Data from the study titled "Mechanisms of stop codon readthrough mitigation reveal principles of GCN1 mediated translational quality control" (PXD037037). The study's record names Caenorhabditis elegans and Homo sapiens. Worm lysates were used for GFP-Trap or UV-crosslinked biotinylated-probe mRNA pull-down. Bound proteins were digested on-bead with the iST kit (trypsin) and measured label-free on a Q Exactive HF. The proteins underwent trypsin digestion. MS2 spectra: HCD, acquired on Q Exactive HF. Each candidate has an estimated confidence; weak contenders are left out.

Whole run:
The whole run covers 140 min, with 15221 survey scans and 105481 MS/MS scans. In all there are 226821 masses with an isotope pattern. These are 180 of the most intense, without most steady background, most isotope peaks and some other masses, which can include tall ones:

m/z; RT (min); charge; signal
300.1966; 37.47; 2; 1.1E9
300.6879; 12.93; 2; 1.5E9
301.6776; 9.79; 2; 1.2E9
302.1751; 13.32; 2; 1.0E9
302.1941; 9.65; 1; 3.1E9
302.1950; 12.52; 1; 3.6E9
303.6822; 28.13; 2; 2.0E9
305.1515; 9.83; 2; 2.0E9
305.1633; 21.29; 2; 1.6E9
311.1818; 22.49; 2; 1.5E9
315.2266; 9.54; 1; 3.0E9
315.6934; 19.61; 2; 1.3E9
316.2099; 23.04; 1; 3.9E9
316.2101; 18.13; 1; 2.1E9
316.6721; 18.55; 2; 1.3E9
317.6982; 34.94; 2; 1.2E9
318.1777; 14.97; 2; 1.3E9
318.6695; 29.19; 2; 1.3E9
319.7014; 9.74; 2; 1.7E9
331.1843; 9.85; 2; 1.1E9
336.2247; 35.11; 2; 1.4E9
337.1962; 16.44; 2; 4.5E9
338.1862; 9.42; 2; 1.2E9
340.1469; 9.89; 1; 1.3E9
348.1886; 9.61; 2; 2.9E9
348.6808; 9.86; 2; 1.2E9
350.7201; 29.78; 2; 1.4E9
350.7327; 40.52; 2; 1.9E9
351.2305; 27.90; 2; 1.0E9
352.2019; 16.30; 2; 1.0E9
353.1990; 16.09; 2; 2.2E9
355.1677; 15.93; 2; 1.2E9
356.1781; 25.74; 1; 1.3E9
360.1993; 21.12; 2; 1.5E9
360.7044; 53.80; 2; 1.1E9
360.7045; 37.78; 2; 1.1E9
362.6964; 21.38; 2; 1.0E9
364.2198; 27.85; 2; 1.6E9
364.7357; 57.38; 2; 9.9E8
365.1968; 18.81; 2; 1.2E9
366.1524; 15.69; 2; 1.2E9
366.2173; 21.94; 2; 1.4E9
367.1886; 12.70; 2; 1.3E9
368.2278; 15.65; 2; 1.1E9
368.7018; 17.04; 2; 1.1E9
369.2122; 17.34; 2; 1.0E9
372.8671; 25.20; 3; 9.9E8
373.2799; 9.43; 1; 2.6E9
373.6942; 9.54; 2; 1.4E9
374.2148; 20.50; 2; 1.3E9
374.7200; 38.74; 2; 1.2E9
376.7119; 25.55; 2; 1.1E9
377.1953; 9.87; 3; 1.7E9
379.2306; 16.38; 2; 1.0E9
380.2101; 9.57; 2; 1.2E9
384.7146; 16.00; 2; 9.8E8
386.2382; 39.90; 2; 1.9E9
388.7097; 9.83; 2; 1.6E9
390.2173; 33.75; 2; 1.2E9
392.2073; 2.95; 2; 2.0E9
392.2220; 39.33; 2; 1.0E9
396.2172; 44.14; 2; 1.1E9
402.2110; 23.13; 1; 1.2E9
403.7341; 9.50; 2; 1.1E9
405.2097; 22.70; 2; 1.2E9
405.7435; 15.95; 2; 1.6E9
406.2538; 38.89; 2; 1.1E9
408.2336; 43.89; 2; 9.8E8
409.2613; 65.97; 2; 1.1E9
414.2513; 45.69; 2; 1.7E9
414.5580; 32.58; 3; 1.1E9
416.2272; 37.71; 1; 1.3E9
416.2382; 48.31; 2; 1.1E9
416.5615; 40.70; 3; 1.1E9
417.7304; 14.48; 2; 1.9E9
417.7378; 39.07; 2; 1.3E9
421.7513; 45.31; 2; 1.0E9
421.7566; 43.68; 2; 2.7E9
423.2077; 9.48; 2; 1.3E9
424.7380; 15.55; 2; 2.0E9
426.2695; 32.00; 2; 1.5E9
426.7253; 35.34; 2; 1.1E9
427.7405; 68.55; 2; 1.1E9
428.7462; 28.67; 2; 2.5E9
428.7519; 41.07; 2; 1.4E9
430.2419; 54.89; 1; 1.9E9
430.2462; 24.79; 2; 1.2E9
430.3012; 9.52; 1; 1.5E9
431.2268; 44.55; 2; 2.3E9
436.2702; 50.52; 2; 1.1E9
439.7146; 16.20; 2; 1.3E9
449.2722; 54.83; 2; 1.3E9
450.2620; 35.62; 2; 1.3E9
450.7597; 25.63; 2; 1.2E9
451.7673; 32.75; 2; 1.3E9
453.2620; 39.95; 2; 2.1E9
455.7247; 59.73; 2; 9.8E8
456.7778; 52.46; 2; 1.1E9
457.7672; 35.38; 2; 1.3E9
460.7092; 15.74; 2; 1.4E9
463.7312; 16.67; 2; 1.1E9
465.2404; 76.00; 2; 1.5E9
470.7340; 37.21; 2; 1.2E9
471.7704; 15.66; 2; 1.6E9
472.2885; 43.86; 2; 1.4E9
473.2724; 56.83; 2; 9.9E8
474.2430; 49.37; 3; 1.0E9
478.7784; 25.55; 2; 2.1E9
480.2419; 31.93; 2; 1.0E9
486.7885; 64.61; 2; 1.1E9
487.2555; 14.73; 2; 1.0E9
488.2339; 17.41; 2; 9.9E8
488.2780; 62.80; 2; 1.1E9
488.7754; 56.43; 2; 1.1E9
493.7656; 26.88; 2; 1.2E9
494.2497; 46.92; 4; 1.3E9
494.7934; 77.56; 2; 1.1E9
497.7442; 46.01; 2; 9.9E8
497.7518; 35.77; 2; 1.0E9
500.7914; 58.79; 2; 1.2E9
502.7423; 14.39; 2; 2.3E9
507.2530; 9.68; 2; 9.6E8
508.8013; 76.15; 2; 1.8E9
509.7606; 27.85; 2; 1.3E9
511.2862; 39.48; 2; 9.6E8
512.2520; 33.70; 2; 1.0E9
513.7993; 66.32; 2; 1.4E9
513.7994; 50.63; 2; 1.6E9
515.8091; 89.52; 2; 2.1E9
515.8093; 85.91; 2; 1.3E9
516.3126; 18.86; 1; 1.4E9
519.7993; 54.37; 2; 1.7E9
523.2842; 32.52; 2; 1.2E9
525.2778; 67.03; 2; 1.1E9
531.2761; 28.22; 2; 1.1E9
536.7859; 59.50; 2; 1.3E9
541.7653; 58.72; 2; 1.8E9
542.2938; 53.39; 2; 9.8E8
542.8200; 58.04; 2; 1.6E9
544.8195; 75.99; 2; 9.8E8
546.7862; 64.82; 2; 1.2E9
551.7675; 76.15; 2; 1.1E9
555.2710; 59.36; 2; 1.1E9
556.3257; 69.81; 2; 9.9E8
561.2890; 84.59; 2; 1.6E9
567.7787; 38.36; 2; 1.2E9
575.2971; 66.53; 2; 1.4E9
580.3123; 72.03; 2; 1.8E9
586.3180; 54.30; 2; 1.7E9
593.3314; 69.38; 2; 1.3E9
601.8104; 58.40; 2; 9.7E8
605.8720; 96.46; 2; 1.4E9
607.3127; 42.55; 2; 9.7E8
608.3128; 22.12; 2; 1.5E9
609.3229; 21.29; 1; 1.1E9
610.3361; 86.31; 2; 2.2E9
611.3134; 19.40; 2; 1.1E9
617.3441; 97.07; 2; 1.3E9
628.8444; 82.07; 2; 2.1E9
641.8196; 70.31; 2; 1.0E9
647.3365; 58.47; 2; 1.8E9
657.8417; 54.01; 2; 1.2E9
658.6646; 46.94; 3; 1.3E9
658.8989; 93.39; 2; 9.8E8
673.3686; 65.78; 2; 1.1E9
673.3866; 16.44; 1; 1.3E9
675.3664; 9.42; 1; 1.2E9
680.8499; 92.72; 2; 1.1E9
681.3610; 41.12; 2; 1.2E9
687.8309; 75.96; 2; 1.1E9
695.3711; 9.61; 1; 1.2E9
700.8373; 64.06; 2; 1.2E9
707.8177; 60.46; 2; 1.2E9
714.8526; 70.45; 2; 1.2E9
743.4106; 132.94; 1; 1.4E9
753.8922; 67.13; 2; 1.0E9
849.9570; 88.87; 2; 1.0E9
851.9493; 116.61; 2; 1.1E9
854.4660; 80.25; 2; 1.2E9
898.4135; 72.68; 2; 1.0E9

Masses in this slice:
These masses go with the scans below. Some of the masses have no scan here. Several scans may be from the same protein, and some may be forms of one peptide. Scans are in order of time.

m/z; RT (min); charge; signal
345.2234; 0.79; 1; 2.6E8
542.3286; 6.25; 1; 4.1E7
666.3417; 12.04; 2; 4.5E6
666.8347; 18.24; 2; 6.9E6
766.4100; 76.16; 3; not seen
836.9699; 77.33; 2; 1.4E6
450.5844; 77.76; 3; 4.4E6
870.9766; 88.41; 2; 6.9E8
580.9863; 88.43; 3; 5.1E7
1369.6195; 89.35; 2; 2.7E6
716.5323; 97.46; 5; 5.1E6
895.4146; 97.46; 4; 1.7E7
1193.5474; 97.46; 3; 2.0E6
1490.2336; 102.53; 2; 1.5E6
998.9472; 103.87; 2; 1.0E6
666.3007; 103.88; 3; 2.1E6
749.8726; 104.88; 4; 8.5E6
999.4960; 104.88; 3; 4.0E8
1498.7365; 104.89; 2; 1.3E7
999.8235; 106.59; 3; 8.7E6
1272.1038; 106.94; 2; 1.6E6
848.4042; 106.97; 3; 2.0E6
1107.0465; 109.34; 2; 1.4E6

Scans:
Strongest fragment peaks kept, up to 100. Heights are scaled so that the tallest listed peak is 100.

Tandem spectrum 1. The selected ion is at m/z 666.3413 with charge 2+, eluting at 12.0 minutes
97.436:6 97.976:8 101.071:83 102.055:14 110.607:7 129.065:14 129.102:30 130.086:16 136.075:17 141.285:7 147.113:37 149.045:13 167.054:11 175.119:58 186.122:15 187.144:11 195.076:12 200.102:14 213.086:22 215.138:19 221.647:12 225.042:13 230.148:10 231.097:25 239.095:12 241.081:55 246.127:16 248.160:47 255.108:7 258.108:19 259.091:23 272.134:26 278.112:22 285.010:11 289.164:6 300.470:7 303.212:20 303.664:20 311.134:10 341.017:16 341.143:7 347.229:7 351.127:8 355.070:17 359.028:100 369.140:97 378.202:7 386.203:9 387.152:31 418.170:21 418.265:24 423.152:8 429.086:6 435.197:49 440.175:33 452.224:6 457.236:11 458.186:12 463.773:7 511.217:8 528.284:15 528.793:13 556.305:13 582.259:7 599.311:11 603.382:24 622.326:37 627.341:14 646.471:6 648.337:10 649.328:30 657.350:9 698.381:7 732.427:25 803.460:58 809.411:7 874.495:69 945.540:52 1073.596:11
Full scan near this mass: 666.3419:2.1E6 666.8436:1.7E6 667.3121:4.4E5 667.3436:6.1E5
Peak labels: 147.113 y1, 248.160 y2, 347.229 y3, 418.265 y4, 603.382 y5, 732.427 y6, 803.460 y7, 874.495 y8, 945.540 y9, 1073.596 y10, 259.091 b2, 387.152 b3, 458.186 b4, 129.102 y1-H2O, 130.086 y1-NH3, 230.148 y2-H2O, 528.793 y10-NH3^2+, 241.081 b2-H2O, 369.140 b3-H2O, 440.175 b4-H2O, 511.217 b5-H2O, 582.259 b6-H2O, 102.055 a1, 231.097 a2, 200.102 QA internal, 258.108 EQ internal, 386.203 AEK[Carbamidomethyl] internal, 457.236 AAEK[Carbamidomethyl] internal, 101.071 Imm-Q
Call: EEQAAAEK[Carbamidomethyl]AVTK
How sure: 75%
From: Small ribosomal subunit protein uS2 (RPSA, P08865, Homo sapiens) (or a close relative), if the peptide is right

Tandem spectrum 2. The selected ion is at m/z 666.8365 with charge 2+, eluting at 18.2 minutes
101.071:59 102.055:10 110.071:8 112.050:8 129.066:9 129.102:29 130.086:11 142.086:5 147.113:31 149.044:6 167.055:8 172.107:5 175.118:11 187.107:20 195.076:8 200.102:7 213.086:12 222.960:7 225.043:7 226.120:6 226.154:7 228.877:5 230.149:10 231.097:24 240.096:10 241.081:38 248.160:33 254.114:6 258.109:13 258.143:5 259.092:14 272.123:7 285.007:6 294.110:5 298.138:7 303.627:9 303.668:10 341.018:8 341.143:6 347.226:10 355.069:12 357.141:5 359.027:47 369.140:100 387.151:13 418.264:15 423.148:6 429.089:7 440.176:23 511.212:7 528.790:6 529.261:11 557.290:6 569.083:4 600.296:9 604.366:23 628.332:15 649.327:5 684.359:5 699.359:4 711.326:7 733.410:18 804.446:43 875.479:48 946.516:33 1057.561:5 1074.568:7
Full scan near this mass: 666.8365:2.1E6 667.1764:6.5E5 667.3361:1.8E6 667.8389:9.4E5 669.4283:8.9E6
Peak labels: 147.113 y1, 248.160 y2, 347.226 y3, 418.264 y4, 604.366 y5, 733.410 y6, 804.446 y7, 875.479 y8, 946.516 y9, 1074.568 y10, 259.092 b2, 387.151 b3, 129.102 y1-H2O, 130.086 y1-NH3, 230.149 y2-H2O, 1057.561 y10-NH3, 528.790 y10-H2O^2+, 241.081 b2-H2O, 369.140 b3-H2O, 440.176 b4-H2O, 511.212 b5-H2O, 102.055 a1, 231.097 a2, 172.107 QA-CO internal, 200.102 QA internal, 240.096 EQ-H2O internal, 254.114 AAE-H2O internal, 258.109 EQ internal, 258.143 K[Carboxymethyl]A internal, 272.123 AAE internal, 101.071 Imm-Q
Call: EEQAAAEK[Carboxymethyl]AVTK
How sure: 75%
From: Small ribosomal subunit protein uS2 (RPSA, P08865, Homo sapiens) (or a close relative), if the peptide is right

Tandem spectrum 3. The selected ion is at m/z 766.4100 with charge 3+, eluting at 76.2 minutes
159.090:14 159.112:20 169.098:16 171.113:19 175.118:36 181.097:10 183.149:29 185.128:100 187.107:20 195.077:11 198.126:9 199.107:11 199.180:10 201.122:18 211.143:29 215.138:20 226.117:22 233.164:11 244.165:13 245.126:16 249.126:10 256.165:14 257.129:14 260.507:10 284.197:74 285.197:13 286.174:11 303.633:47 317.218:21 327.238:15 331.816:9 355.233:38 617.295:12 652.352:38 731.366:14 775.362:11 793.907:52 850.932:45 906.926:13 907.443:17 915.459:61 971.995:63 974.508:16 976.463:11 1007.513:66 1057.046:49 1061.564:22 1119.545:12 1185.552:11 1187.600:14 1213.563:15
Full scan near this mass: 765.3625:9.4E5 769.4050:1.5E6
Peak labels: 175.118 y1, 652.352 y12^2+, 793.907 y15^2+, 850.932 y16^2+, 915.459 y17^2+, 971.995 y18^2+, 1007.513 y19^2+, 1057.046 y20^2+, 185.128 b2, 284.197 b3, 355.233 b4, 1187.600 y11-NH3, 327.238 a4, 159.112 VS-CO internal, 169.098 PA internal, 171.113 VA internal, 187.107 VS internal, 201.122 IS internal, 286.174 VSV internal
Call: AIVAIENPADVSVISSRNTGQR
How sure: 90%
From: Small ribosomal subunit protein uS2 (RPSA, P08865, Homo sapiens) (or a close relative)

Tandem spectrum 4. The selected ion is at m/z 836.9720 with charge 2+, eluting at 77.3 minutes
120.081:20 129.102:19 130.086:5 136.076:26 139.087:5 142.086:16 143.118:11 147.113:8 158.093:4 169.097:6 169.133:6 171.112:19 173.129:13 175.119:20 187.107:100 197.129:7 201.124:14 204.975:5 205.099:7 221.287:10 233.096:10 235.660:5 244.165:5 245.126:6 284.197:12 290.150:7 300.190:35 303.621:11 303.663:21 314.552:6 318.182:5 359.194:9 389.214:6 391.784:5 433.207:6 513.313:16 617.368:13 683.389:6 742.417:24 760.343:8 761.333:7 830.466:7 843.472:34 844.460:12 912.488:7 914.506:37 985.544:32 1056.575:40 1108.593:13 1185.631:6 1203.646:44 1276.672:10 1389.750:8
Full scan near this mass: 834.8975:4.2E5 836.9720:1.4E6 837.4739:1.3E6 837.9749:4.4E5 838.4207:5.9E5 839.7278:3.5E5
Peak labels: 175.119 y1, 513.313 y5, 742.417 y8, 843.472 y9, 914.506 y10, 985.544 y11, 1056.575 y12, 1203.646 y13, 1389.750 y14, 171.112 b2, 284.197 b3, 617.368 b5, 830.466 b8, 158.093 y1-NH3, 1185.631 y13-H2O, 143.118 a2, 290.150 FAA internal, 300.190 LK[Carboxymethyl] internal, 120.081 Imm-F
Call: AVLK[Carboxymethyl]FAAATGATPIAGR
How sure: 75%
From: Small ribosomal subunit protein uS2 (RPSA, P08865, Homo sapiens) (or a close relative), if the peptide is right

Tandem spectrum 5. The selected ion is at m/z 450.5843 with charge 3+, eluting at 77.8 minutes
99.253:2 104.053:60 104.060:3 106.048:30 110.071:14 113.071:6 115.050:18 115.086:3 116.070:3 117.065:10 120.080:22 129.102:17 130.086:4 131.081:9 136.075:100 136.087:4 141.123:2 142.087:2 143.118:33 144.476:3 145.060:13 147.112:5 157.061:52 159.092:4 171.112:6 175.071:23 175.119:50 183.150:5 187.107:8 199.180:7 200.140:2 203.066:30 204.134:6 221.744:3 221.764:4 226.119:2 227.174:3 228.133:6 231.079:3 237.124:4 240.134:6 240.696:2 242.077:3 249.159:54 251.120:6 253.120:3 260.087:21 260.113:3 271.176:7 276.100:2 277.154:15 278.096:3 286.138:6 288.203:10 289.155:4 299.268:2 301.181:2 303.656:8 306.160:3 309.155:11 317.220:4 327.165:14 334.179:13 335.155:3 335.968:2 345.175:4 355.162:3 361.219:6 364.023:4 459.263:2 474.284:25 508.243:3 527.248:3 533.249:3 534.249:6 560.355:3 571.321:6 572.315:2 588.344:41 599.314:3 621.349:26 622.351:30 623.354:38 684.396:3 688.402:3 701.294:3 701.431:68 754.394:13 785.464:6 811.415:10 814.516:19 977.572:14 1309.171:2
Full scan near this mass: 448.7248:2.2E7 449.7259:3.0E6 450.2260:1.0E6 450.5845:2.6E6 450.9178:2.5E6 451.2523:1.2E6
Peak labels: 175.119 y1, 361.219 y2, 588.344 y4, 701.431 y5, 814.516 y6, 977.572 y7, 203.066 b2, 260.087 b3, 571.321 y4-NH3, 684.396 y5-NH3, 242.077 b3-H2O, 355.162 b4-H2O, 175.071 a2, 286.138 DGI internal, 136.075 Imm-Y
Call: SDGIYIINLK[Carboxymethyl]R
How sure: 75%
From: Small ribosomal subunit protein uS2 (RPSA, P08865, Homo sapiens) (or a close relative), if the peptide is right

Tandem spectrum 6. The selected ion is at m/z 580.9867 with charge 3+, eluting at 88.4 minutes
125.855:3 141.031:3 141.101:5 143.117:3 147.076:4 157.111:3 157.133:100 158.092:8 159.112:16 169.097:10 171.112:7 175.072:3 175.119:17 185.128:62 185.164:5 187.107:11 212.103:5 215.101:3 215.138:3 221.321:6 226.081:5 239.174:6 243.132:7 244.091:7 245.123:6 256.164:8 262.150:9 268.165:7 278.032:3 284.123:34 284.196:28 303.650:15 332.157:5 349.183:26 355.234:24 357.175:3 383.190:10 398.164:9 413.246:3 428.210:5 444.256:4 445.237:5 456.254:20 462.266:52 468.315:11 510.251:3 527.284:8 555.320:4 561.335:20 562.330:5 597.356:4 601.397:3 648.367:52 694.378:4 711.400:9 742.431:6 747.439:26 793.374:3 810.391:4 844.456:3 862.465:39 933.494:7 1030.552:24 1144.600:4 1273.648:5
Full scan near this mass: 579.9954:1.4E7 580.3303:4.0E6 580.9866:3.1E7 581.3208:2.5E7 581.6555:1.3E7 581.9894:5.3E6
Relative to scan 3, this peptide measures about 556.27 Da lighter. Recurring here: scan 3's b2, b3, b4 and y1.
Peak labels: 175.119 y1, 262.150 y2, 349.183 y3, 462.266 y4, 561.335 y5, 648.367 y6, 747.439 y7, 862.465 y8, 933.494 y9, 1030.552 y10, 1144.600 y11, 1273.648 y12, 185.128 b2, 284.196 b3, 355.234 b4, 468.315 b5, 597.356 b6, 711.400 b7, 158.092 y1-NH3, 245.123 y2-NH3, 332.157 y3-NH3, 444.256 y4-H2O, 445.237 y4-NH3, 844.456 y8-H2O, 694.378 b7-NH3, 157.133 a2, 141.101 PA-CO internal, 143.117 VA-CO internal, 147.076 SS-CO internal, 159.112 VS-CO internal, 169.097 PA internal, 171.112 VA internal, 175.072 SS internal, 187.107 VS internal, 212.103 NP internal, 215.101 DV internal, 215.138 IE-CO internal, 226.081 EN-H2O internal, 243.132 IE internal, 244.091 EN internal, 284.123 PAD internal, 357.175 IEN internal, 383.190 PADV internal, 398.164 NPAD internal
Call: AIVAIENPADVSVISSR
How sure: 99%
From: Small ribosomal subunit protein uS2 (RPSA, P08865, Homo sapiens) (or a close relative)

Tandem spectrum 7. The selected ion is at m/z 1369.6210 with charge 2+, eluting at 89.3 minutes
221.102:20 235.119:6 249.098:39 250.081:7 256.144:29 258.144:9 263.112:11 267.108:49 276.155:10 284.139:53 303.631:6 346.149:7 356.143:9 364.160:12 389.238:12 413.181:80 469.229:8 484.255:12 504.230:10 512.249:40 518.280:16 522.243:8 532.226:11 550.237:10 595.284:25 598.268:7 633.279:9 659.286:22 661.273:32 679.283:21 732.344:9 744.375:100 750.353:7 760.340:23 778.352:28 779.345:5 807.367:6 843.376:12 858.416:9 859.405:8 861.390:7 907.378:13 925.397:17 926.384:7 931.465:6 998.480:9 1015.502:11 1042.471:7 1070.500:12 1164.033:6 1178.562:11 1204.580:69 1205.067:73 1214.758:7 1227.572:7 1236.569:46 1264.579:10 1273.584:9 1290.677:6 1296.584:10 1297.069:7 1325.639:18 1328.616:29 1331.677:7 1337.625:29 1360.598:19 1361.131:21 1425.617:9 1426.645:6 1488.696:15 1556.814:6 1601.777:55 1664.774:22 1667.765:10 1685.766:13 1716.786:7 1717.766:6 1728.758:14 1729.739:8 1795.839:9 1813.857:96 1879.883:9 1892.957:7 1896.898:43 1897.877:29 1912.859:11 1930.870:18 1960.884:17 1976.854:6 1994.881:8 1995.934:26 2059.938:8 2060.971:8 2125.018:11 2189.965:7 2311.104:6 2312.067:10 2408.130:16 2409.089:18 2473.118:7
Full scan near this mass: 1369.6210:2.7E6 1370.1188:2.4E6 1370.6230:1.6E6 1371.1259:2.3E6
Peak labels: 276.155 y2, 389.238 y3, 518.280 y4, 744.375 y6, 859.405 y7, 1015.502 y8, 1178.562 y9, 1325.639 y10, 1488.696 y11, 1601.777 y12, 1716.786 y13, 1813.857 y14, 1960.884 y15, 2059.938 y16, 1236.569 y19^2+, 267.108 b2, 364.160 b3, 550.237 b4, 679.283 b5, 778.352 b6, 925.397 b7, 1994.881 b15, 1296.584 b20^2+, 258.144 y2-H2O, 998.480 y8-NH3, 1795.839 y14-H2O, 1896.898 y15-CH4SO, 2125.018 y17-CH4SO, 2408.130 y19-CH4SO, 1204.580 y19-CH4SO^2+, 1227.572 y19-H2O^2+, 249.098 b2-H2O, 346.149 b3-H2O, 532.226 b4-H2O, 661.273 b5-H2O, 760.340 b6-H2O, 861.390 b7-CH4SO, 907.378 b7-H2O, 1930.870 b15-CH4SO, 1976.854 b15-H2O, 522.243 a4, 750.353 a6, 1337.625 precursor-CH4SO^2+, 1360.598 precursor-H2O^2+, 235.119 HP internal, 256.144 PW-CO internal, 284.139 PW internal, 356.143 PEE internal, 413.181 PWE internal, 469.229 PEEI internal, 512.249 PWEV internal, 598.268 PEEIE internal, 659.286 PWEVM[Oxidation] internal
Call: EHPWEVM[Oxidation]PDLYFYRDPEEIEK
How sure: 99%
From: Small ribosomal subunit protein uS2 (RPSA, P08865, Homo sapiens) (or a close relative)

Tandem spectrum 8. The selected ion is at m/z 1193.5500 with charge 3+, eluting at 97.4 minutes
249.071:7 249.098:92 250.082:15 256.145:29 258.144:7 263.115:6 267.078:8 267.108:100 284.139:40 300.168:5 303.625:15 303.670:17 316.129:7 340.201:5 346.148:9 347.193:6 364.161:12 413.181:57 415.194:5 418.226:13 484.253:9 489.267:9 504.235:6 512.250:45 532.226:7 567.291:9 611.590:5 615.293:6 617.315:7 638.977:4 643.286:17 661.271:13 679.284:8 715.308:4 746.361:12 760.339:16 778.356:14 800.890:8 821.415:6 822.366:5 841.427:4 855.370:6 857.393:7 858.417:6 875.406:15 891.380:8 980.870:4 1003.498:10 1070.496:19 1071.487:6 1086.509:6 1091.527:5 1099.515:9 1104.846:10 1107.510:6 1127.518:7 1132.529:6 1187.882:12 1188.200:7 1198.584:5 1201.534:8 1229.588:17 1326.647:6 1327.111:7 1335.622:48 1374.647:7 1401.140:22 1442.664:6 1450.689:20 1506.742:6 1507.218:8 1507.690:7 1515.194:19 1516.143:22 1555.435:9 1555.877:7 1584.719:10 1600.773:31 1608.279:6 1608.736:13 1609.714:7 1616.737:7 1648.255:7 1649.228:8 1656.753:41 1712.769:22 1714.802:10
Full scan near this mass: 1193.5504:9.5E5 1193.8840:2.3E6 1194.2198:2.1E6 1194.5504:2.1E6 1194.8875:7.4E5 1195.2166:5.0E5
Relative to scan 7, the neutral mass is about 840.40 Da heavier. Recurring here: scan 7's b2, b3, b5 and b6. Moved by the same mass, divided by the ion's charge: scan 7's y19^2+ to 1656.753 (y27^2+ here).
Peak labels: 347.193 y3, 418.226 y4, 489.267 y5, 617.315 y6, 746.361 y7, 875.406 y8, 1003.498 y9, 1132.529 y10, 1600.773 y14, 800.890 y14^2+, 858.417 y15^2+, 1091.527 y18^2+, 1229.588 y20^2+, 1335.622 y22^2+, 1401.140 y23^2+, 1450.689 y24^2+, 1515.194 y25^2+, 1608.279 y26^2+, 1656.753 y27^2+, 1104.846 y27^3+, 267.108 b2, 364.161 b3, 679.284 b5, 778.356 b6, 1616.737 b26^2+, 258.144 y2-H2O, 857.393 y8-H2O, 1326.647 y22-H2O^2+, 1327.111 y22-NH3^2+, 1648.255 y27-NH3^2+, 249.098 b2-H2O, 346.148 b3-H2O, 532.226 b4-H2O, 661.271 b5-H2O, 760.339 b6-H2O, 891.380 b7-H2O, 1187.882 precursor-NH3^3+, 256.145 PW-CO internal, 284.139 PW internal, 316.129 WE internal, 413.181 PWE internal, 415.194 WEV internal, 512.250 PWEV internal, 643.286 PWEVM internal
Call: EHPWEVMPDLYFYRDPEEIEKEEQAAAEK
How sure: 99%
From: Small ribosomal subunit protein uS2 (RPSA, P08865, Homo sapiens) (or a close relative)

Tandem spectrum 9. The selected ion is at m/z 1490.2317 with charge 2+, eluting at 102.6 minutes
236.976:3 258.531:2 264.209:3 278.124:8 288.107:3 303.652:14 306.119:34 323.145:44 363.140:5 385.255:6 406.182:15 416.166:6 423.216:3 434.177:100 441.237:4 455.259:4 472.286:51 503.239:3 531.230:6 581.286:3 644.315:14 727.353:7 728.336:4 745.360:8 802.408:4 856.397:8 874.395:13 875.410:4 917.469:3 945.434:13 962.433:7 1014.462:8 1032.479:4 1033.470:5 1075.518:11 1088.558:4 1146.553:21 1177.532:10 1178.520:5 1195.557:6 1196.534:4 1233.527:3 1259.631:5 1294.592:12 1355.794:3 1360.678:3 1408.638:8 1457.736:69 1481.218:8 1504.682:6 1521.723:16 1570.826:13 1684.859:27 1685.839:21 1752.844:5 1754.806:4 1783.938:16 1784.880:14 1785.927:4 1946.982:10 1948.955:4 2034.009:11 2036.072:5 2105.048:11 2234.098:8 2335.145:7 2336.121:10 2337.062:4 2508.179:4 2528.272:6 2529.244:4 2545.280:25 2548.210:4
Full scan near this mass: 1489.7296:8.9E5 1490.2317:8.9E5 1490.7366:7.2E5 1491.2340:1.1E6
Peak labels: 385.255 y3, 472.286 y4, 802.408 y7, 962.433 y8, 1075.518 y9, 1146.553 y10, 1259.631 y11, 1360.678 y12, 1457.736 y13, 1570.826 y14, 1684.859 y15, 1783.938 y16, 1946.982 y17, 2034.009 y18, 2105.048 y19, 2234.098 y20, 2335.145 y21, 2545.280 y23, 1033.470 b10, 1196.534 b11, 917.469 b17^2+, 2508.179 b23, 455.259 y4-NH3, 2528.272 y23-NH3, 306.119 b3-H2O, 728.336 b7-H2O, 1178.520 b11-H2O, 1504.682 b14-H2O, 1481.218 precursor-H2O^2+
Call: ADHQ[Ammonia-loss]PLTEASYVNLPTIALC[Carbamidomethyl]NTDSPLR
How sure: 70%
From: Small ribosomal subunit protein uS2 (RPSA, P08865, Homo sapiens) (or a close relative), if the peptide is right

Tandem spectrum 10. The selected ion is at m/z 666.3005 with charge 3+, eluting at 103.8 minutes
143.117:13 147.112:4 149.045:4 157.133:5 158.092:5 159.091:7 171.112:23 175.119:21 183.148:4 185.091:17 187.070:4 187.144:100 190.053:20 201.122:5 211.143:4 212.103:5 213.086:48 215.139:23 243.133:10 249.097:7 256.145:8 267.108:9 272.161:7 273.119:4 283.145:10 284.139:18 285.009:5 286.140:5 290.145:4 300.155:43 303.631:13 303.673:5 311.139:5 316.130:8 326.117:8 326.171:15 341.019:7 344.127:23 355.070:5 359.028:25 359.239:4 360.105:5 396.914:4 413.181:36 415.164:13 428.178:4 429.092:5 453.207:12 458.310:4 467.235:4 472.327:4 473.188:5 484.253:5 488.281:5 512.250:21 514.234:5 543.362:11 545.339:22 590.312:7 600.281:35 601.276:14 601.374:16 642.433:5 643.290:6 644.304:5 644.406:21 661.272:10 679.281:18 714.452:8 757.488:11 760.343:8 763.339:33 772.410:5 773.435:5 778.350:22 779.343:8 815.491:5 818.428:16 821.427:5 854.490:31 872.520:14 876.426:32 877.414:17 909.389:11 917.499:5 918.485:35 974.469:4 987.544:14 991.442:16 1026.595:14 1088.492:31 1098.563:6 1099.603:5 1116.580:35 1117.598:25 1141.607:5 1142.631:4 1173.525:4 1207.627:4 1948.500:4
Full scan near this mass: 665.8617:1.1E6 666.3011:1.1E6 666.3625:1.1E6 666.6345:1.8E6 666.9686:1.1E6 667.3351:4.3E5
Against scan 8, the neutral mass is about 1581.75 Da lighter. Shared peaks include scan 8's b2, b5 and b6.
Peak labels: 290.145 y2, 453.207 y3, 600.281 y4, 763.339 y5, 876.426 y6, 991.442 y7, 1088.492 y8, 267.108 b2, 679.281 b5, 778.350 b6, 909.389 b7, 273.119 y2-NH3, 249.097 b2-H2O, 661.272 b5-H2O, 760.343 b6-H2O, 326.171 PDL internal, 344.127 MPD internal, 413.181 PWE internal, 467.235 FYR internal, 512.250 PWEV internal, 643.290 PWEVM internal, 159.091 Imm-W
Call: EHPWEVMPDLYFYRD
How sure: 99%
From: Small ribosomal subunit protein uS2 (RPSA, P08865, Homo sapiens) (or a close relative)

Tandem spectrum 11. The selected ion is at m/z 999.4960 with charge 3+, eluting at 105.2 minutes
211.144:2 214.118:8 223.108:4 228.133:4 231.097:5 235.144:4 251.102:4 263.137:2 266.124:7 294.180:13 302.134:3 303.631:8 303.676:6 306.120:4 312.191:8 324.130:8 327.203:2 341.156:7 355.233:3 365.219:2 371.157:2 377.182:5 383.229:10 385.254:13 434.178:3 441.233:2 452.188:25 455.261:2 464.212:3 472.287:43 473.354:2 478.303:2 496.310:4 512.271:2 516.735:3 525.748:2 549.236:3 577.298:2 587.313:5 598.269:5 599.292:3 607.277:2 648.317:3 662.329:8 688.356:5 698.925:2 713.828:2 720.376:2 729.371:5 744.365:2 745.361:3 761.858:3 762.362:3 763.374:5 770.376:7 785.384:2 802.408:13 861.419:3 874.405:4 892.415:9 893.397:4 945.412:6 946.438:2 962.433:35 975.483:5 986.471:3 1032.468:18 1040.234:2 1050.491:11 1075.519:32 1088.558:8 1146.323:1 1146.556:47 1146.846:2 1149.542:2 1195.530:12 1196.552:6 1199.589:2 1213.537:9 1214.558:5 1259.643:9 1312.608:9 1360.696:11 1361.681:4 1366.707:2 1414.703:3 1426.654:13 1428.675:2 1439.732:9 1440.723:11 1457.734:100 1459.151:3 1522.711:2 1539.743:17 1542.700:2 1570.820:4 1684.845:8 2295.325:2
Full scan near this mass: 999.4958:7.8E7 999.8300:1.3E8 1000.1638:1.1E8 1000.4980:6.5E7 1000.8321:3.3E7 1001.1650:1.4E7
Peak labels: 385.254 y3, 472.287 y4, 587.313 y5, 688.356 y6, 802.408 y7, 962.433 y8, 1075.519 y9, 1146.556 y10, 1259.643 y11, 1360.696 y12, 1457.734 y13, 729.371 y13^2+, 1570.820 y14, 1684.845 y15, 324.130 b3, 452.188 b4, 549.236 b5, 662.329 b6, 763.374 b7, 892.415 b8, 1050.491 b10, 525.748 b10^2+, 1213.537 b11, 607.277 b11^2+, 1312.608 b12, 1426.654 b13, 713.828 b13^2+, 1539.743 b14, 770.376 b14^2+, 455.261 y4-NH3, 228.133 y4-NH3^2+, 785.384 y7-NH3, 945.412 y8-NH3, 1439.732 y13-H2O, 1440.723 y13-NH3, 720.376 y13-H2O^2+, 306.120 b3-H2O, 434.178 b4-H2O, 266.124 b5-H2O^2+, 745.361 b7-H2O, 874.405 b8-H2O, 946.438 b9-NH3, 1032.468 b10-H2O, 516.735 b10-H2O^2+, 1195.530 b11-H2O, 598.269 b11-H2O^2+, 1522.711 b14-NH3, 761.858 b14-NH3^2+, 211.144 PL internal, 214.118 VN internal, 223.108 SY-CO internal, 231.097 TE internal, 235.144 YV-CO internal, 251.102 SY internal, 263.137 YV internal, 294.180 PLT-H2O internal, 302.134 TEA internal, 312.191 PLT internal, 327.203 VNL internal, 377.182 YVN internal, 383.229 PTIA internal, 441.233 PLTE internal, 464.212 SYVN internal, 496.310 PTIAL internal, 512.271 PLTEA internal, 762.362 b14-NH3^2+ 13C
Call: ADHQPLTEASYVNLPTIALC[Carbamidomethyl]NTDSPLR
How sure: 99%
From: Small ribosomal subunit protein uS2 (RPSA, P08865, Homo sapiens) (or a close relative)

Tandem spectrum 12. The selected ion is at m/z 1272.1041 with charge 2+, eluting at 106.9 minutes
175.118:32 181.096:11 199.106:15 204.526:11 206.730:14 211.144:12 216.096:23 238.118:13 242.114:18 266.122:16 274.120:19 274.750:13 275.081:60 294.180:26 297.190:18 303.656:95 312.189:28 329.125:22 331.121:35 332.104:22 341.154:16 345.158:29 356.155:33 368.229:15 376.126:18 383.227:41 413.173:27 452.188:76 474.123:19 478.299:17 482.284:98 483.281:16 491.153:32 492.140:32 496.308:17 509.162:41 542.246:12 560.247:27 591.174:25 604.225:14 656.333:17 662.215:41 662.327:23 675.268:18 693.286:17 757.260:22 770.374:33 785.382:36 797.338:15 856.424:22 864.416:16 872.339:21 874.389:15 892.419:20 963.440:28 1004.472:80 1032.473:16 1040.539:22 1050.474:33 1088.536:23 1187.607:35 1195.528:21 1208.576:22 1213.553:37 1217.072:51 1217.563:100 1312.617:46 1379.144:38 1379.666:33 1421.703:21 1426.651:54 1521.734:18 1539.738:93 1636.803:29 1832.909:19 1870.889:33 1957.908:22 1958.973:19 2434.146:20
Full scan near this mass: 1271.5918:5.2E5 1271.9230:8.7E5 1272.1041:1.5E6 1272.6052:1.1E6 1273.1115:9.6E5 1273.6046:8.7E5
Against scan 11, the neutral mass is about 453.27 Da lighter. Shared peaks include scan 11's b6, b8, b10, b11, b12, b13, b14 and b14^2+. Shifted by that mass: scan 11's y8 to 509.162 (y4 here), y10 to 693.286 (y6 here), y13 to 1004.472 (y9 here).
Peak labels: 509.162 y4, 693.286 y6, 1004.472 y9, 452.188 b4, 662.327 b6, 892.419 b8, 963.440 b9, 1050.474 b10, 1213.553 b11, 1312.617 b12, 1426.651 b13, 1539.738 b14, 770.374 b14^2+, 1636.803 b15, 331.121 y3-H2O, 332.104 y3-NH3, 491.153 y4-H2O, 492.140 y4-NH3, 675.268 y6-H2O, 874.389 b8-H2O, 1032.473 b10-H2O, 1195.528 b11-H2O, 1521.734 b14-H2O, 1832.909 b17-H2O, 864.416 a8, 294.180 PLT-H2O internal, 312.189 PLT internal, 345.158 ALC[Carbamidomethyl] internal, 376.126 C[Carbamidomethyl]NT internal, 383.227 PTIA internal
Call: ADHQPLTEASYVNLPTIALC[Carbamidomethyl]NTD
How sure: 99%
From: Small ribosomal subunit protein uS2 (RPSA, P08865, Homo sapiens) (or a close relative)

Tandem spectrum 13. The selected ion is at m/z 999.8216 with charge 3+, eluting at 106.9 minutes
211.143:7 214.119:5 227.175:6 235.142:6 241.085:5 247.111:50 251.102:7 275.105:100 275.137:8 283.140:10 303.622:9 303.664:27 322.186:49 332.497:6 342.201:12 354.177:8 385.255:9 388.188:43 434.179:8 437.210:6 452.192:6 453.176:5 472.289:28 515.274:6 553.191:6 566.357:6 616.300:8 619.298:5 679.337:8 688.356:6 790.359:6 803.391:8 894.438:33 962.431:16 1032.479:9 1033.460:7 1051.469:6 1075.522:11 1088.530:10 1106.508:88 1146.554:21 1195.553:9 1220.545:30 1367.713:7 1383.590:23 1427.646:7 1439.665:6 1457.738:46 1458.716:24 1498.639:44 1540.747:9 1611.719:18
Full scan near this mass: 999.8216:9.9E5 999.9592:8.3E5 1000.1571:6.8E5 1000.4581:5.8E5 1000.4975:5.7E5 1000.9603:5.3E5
Peak labels: 385.255 y3, 472.289 y4, 688.356 y6, 962.431 y8, 1075.522 y9, 1146.554 y10, 1457.738 y13, 452.192 b4, 1427.646 b13, 1540.747 b14, 434.179 b4-H2O, 1032.479 b10-H2O, 1033.460 b10-NH3, 1195.553 b11-H2O
Call: ADHQPLTEASYVN[Deamidated]LPTIALC[Carbamidomethyl]NTDSPLR
How sure: 45%
Not ruled out: ADHQ[Deamidated]PLTEASYVNLPTIALC[Carbamidomethyl]NTDSPLR, 35%
Positional isomers that this scan does not fully resolve.
From: Small ribosomal subunit protein uS2 (RPSA, P08865, Homo sapiens) (or a close relative), if the peptide is right

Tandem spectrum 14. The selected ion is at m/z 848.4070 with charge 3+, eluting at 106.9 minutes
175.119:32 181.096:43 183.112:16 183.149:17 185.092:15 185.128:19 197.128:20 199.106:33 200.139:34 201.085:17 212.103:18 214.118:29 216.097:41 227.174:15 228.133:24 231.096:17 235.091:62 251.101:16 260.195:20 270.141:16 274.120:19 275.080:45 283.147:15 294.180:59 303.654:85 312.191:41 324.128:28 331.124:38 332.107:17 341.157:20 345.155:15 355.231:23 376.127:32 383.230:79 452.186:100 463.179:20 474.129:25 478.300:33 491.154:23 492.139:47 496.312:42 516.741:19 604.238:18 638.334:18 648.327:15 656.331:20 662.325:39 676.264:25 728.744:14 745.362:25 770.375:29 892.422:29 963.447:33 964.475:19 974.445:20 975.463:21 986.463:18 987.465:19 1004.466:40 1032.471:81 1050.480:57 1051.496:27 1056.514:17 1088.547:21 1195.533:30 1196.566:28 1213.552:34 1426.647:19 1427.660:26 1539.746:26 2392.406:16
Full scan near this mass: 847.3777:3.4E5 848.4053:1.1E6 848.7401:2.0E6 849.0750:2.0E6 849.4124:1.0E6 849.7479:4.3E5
Same neutral mass as scan 12, at another charge and at about the same time. The peaks in common include scan 12's b8, b9, b10, b11, b13, b14, b14^2+ and y9.
Peak labels: 235.091 y2, 1004.466 y9, 324.128 b3, 452.186 b4, 662.325 b6, 892.422 b8, 963.447 b9, 1050.480 b10, 1213.552 b11, 1426.647 b13, 1539.746 b14, 770.375 b14^2+, 331.124 y3-H2O, 332.107 y3-NH3, 491.154 y4-H2O, 492.139 y4-NH3, 604.238 y5-H2O, 676.264 y6-NH3, 986.463 y9-H2O, 745.362 b7-H2O, 1032.471 b10-H2O, 516.741 b10-H2O^2+, 1195.533 b11-H2O, 1196.566 b22-H2O^2+, 181.096 PT-H2O internal, 185.128 IA internal, 199.106 PT internal, 200.139 NL-CO internal, 201.085 EA internal, 214.118 VN internal, 216.097 NT internal, 228.133 NL internal, 231.096 TE internal, 251.101 SY internal, 274.120 LC[Carbamidomethyl] internal, 275.080 C[Carbamidomethyl]N internal, 294.180 PLT-H2O internal, 312.191 PLT internal, 345.155 ALC[Carbamidomethyl] internal, 376.127 C[Carbamidomethyl]NT internal, 496.312 PTIAL internal, 987.465 y9-H2O 13C, 1427.660 b13 13C
Call: ADHQPLTEASYVNLPTIALC[Carbamidomethyl]NTD
How sure: 90%
From: Small ribosomal subunit protein uS2 (RPSA, P08865, Homo sapiens) (or a close relative)

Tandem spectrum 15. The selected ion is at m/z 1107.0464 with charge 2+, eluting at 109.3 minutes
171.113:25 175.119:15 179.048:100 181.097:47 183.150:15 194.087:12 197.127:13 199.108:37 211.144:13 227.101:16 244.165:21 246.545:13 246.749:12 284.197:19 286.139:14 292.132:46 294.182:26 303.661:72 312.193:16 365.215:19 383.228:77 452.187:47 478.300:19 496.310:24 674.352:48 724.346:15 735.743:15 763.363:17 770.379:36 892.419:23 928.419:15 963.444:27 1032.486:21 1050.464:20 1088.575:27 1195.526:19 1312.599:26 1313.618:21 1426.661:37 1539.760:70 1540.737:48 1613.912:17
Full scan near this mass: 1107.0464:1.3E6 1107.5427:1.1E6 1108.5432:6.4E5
Against scan 12, this peptide measures about 330.12 Da lighter. Recurring here: that scan's b4, b8, b9, b10, b12, b13, b14 and b14^2+. Moved by the same mass: scan 12's y4 to 179.048 (y1 here), y9 to 674.352 (y6 here).
Peak labels: 179.048 y1, 292.132 y2, 674.352 y6, 452.187 b4, 763.363 b7, 892.419 b8, 963.444 b9, 1050.464 b10, 1312.599 b12, 1426.661 b13, 1539.760 b14, 770.379 b14^2+, 1032.486 b10-H2O, 1195.526 b11-H2O, 171.113 PT-CO internal, 181.097 PT-H2O internal, 183.150 PL-CO internal, 199.108 PT internal, 211.144 PL internal, 294.182 PLT-H2O internal, 312.193 PLT internal, 383.228 PTIA internal, 496.310 PTIAL internal
Call: ADHQPLTEASYVNLPTIALC[Carbamidomethyl]
How sure: 99%
From: Small ribosomal subunit protein uS2 (RPSA, P08865, Homo sapiens) (or a close relative)

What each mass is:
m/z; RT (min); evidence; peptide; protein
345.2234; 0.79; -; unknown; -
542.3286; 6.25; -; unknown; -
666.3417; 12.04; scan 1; EEQAAAEK[Carbamidomethyl]AVTK (uncertain); RPSA (or a close relative), if the peptide is right
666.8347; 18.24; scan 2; EEQAAAEK[Carboxymethyl]AVTK (uncertain); RPSA (or a close relative), if the peptide is right
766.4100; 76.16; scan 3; AIVAIENPADVSVISSRNTGQR; RPSA (or a close relative)
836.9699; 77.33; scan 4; AVLK[Carboxymethyl]FAAATGATPIAGR (uncertain); RPSA (or a close relative), if the peptide is right
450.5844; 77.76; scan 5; SDGIYIINLK[Carboxymethyl]R (uncertain); RPSA (or a close relative), if the peptide is right
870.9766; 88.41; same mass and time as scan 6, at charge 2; AIVAIENPADVSVISSR; RPSA (or a close relative)
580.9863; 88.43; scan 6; AIVAIENPADVSVISSR; RPSA (or a close relative)
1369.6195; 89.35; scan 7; EHPWEVM[Oxidation]PDLYFYRDPEEIEK; RPSA (or a close relative)
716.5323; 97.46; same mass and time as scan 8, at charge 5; EHPWEVMPDLYFYRDPEEIEKEEQAAAEK; RPSA (or a close relative)
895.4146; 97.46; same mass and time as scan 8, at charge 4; EHPWEVMPDLYFYRDPEEIEKEEQAAAEK; RPSA (or a close relative)
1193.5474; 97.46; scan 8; EHPWEVMPDLYFYRDPEEIEKEEQAAAEK; RPSA (or a close relative)
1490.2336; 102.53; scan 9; ADHQ[Ammonia-loss]PLTEASYVNLPTIALC[Carbamidomethyl]NTDSPLR (uncertain); RPSA (or a close relative), if the peptide is right
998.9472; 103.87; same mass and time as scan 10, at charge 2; EHPWEVMPDLYFYRD; RPSA (or a close relative)
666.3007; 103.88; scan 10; EHPWEVMPDLYFYRD; RPSA (or a close relative)
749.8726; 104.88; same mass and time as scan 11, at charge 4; ADHQPLTEASYVNLPTIALC[Carbamidomethyl]NTDSPLR; RPSA (or a close relative)
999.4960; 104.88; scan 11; ADHQPLTEASYVNLPTIALC[Carbamidomethyl]NTDSPLR; RPSA (or a close relative)
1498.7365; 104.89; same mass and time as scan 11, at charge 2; ADHQPLTEASYVNLPTIALC[Carbamidomethyl]NTDSPLR; RPSA (or a close relative)
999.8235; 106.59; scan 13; ADHQPLTEASYVN[Deamidated]LPTIALC[Carbamidomethyl]NTDSPLR (only a guess); RPSA (or a close relative), if the peptide is right
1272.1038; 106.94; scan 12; ADHQPLTEASYVNLPTIALC[Carbamidomethyl]NTD; RPSA (or a close relative)
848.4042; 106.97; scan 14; ADHQPLTEASYVNLPTIALC[Carbamidomethyl]NTD; RPSA (or a close relative)
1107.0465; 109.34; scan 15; ADHQPLTEASYVNLPTIALC[Carbamidomethyl]; RPSA (or a close relative)

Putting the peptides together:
- Scans 3, 6, 7, 8, 10, 11, 12, 14 and 15: 8 peptides of Small ribosomal subunit protein uS2 (RPSA, P08865, Homo sapiens). These scans cover residues 64-85, 129-155 and 192-220 of its 295 residues. Each could also come from a close relative. Scans 1, 2, 4, 5, 9 and 13 may belong here too.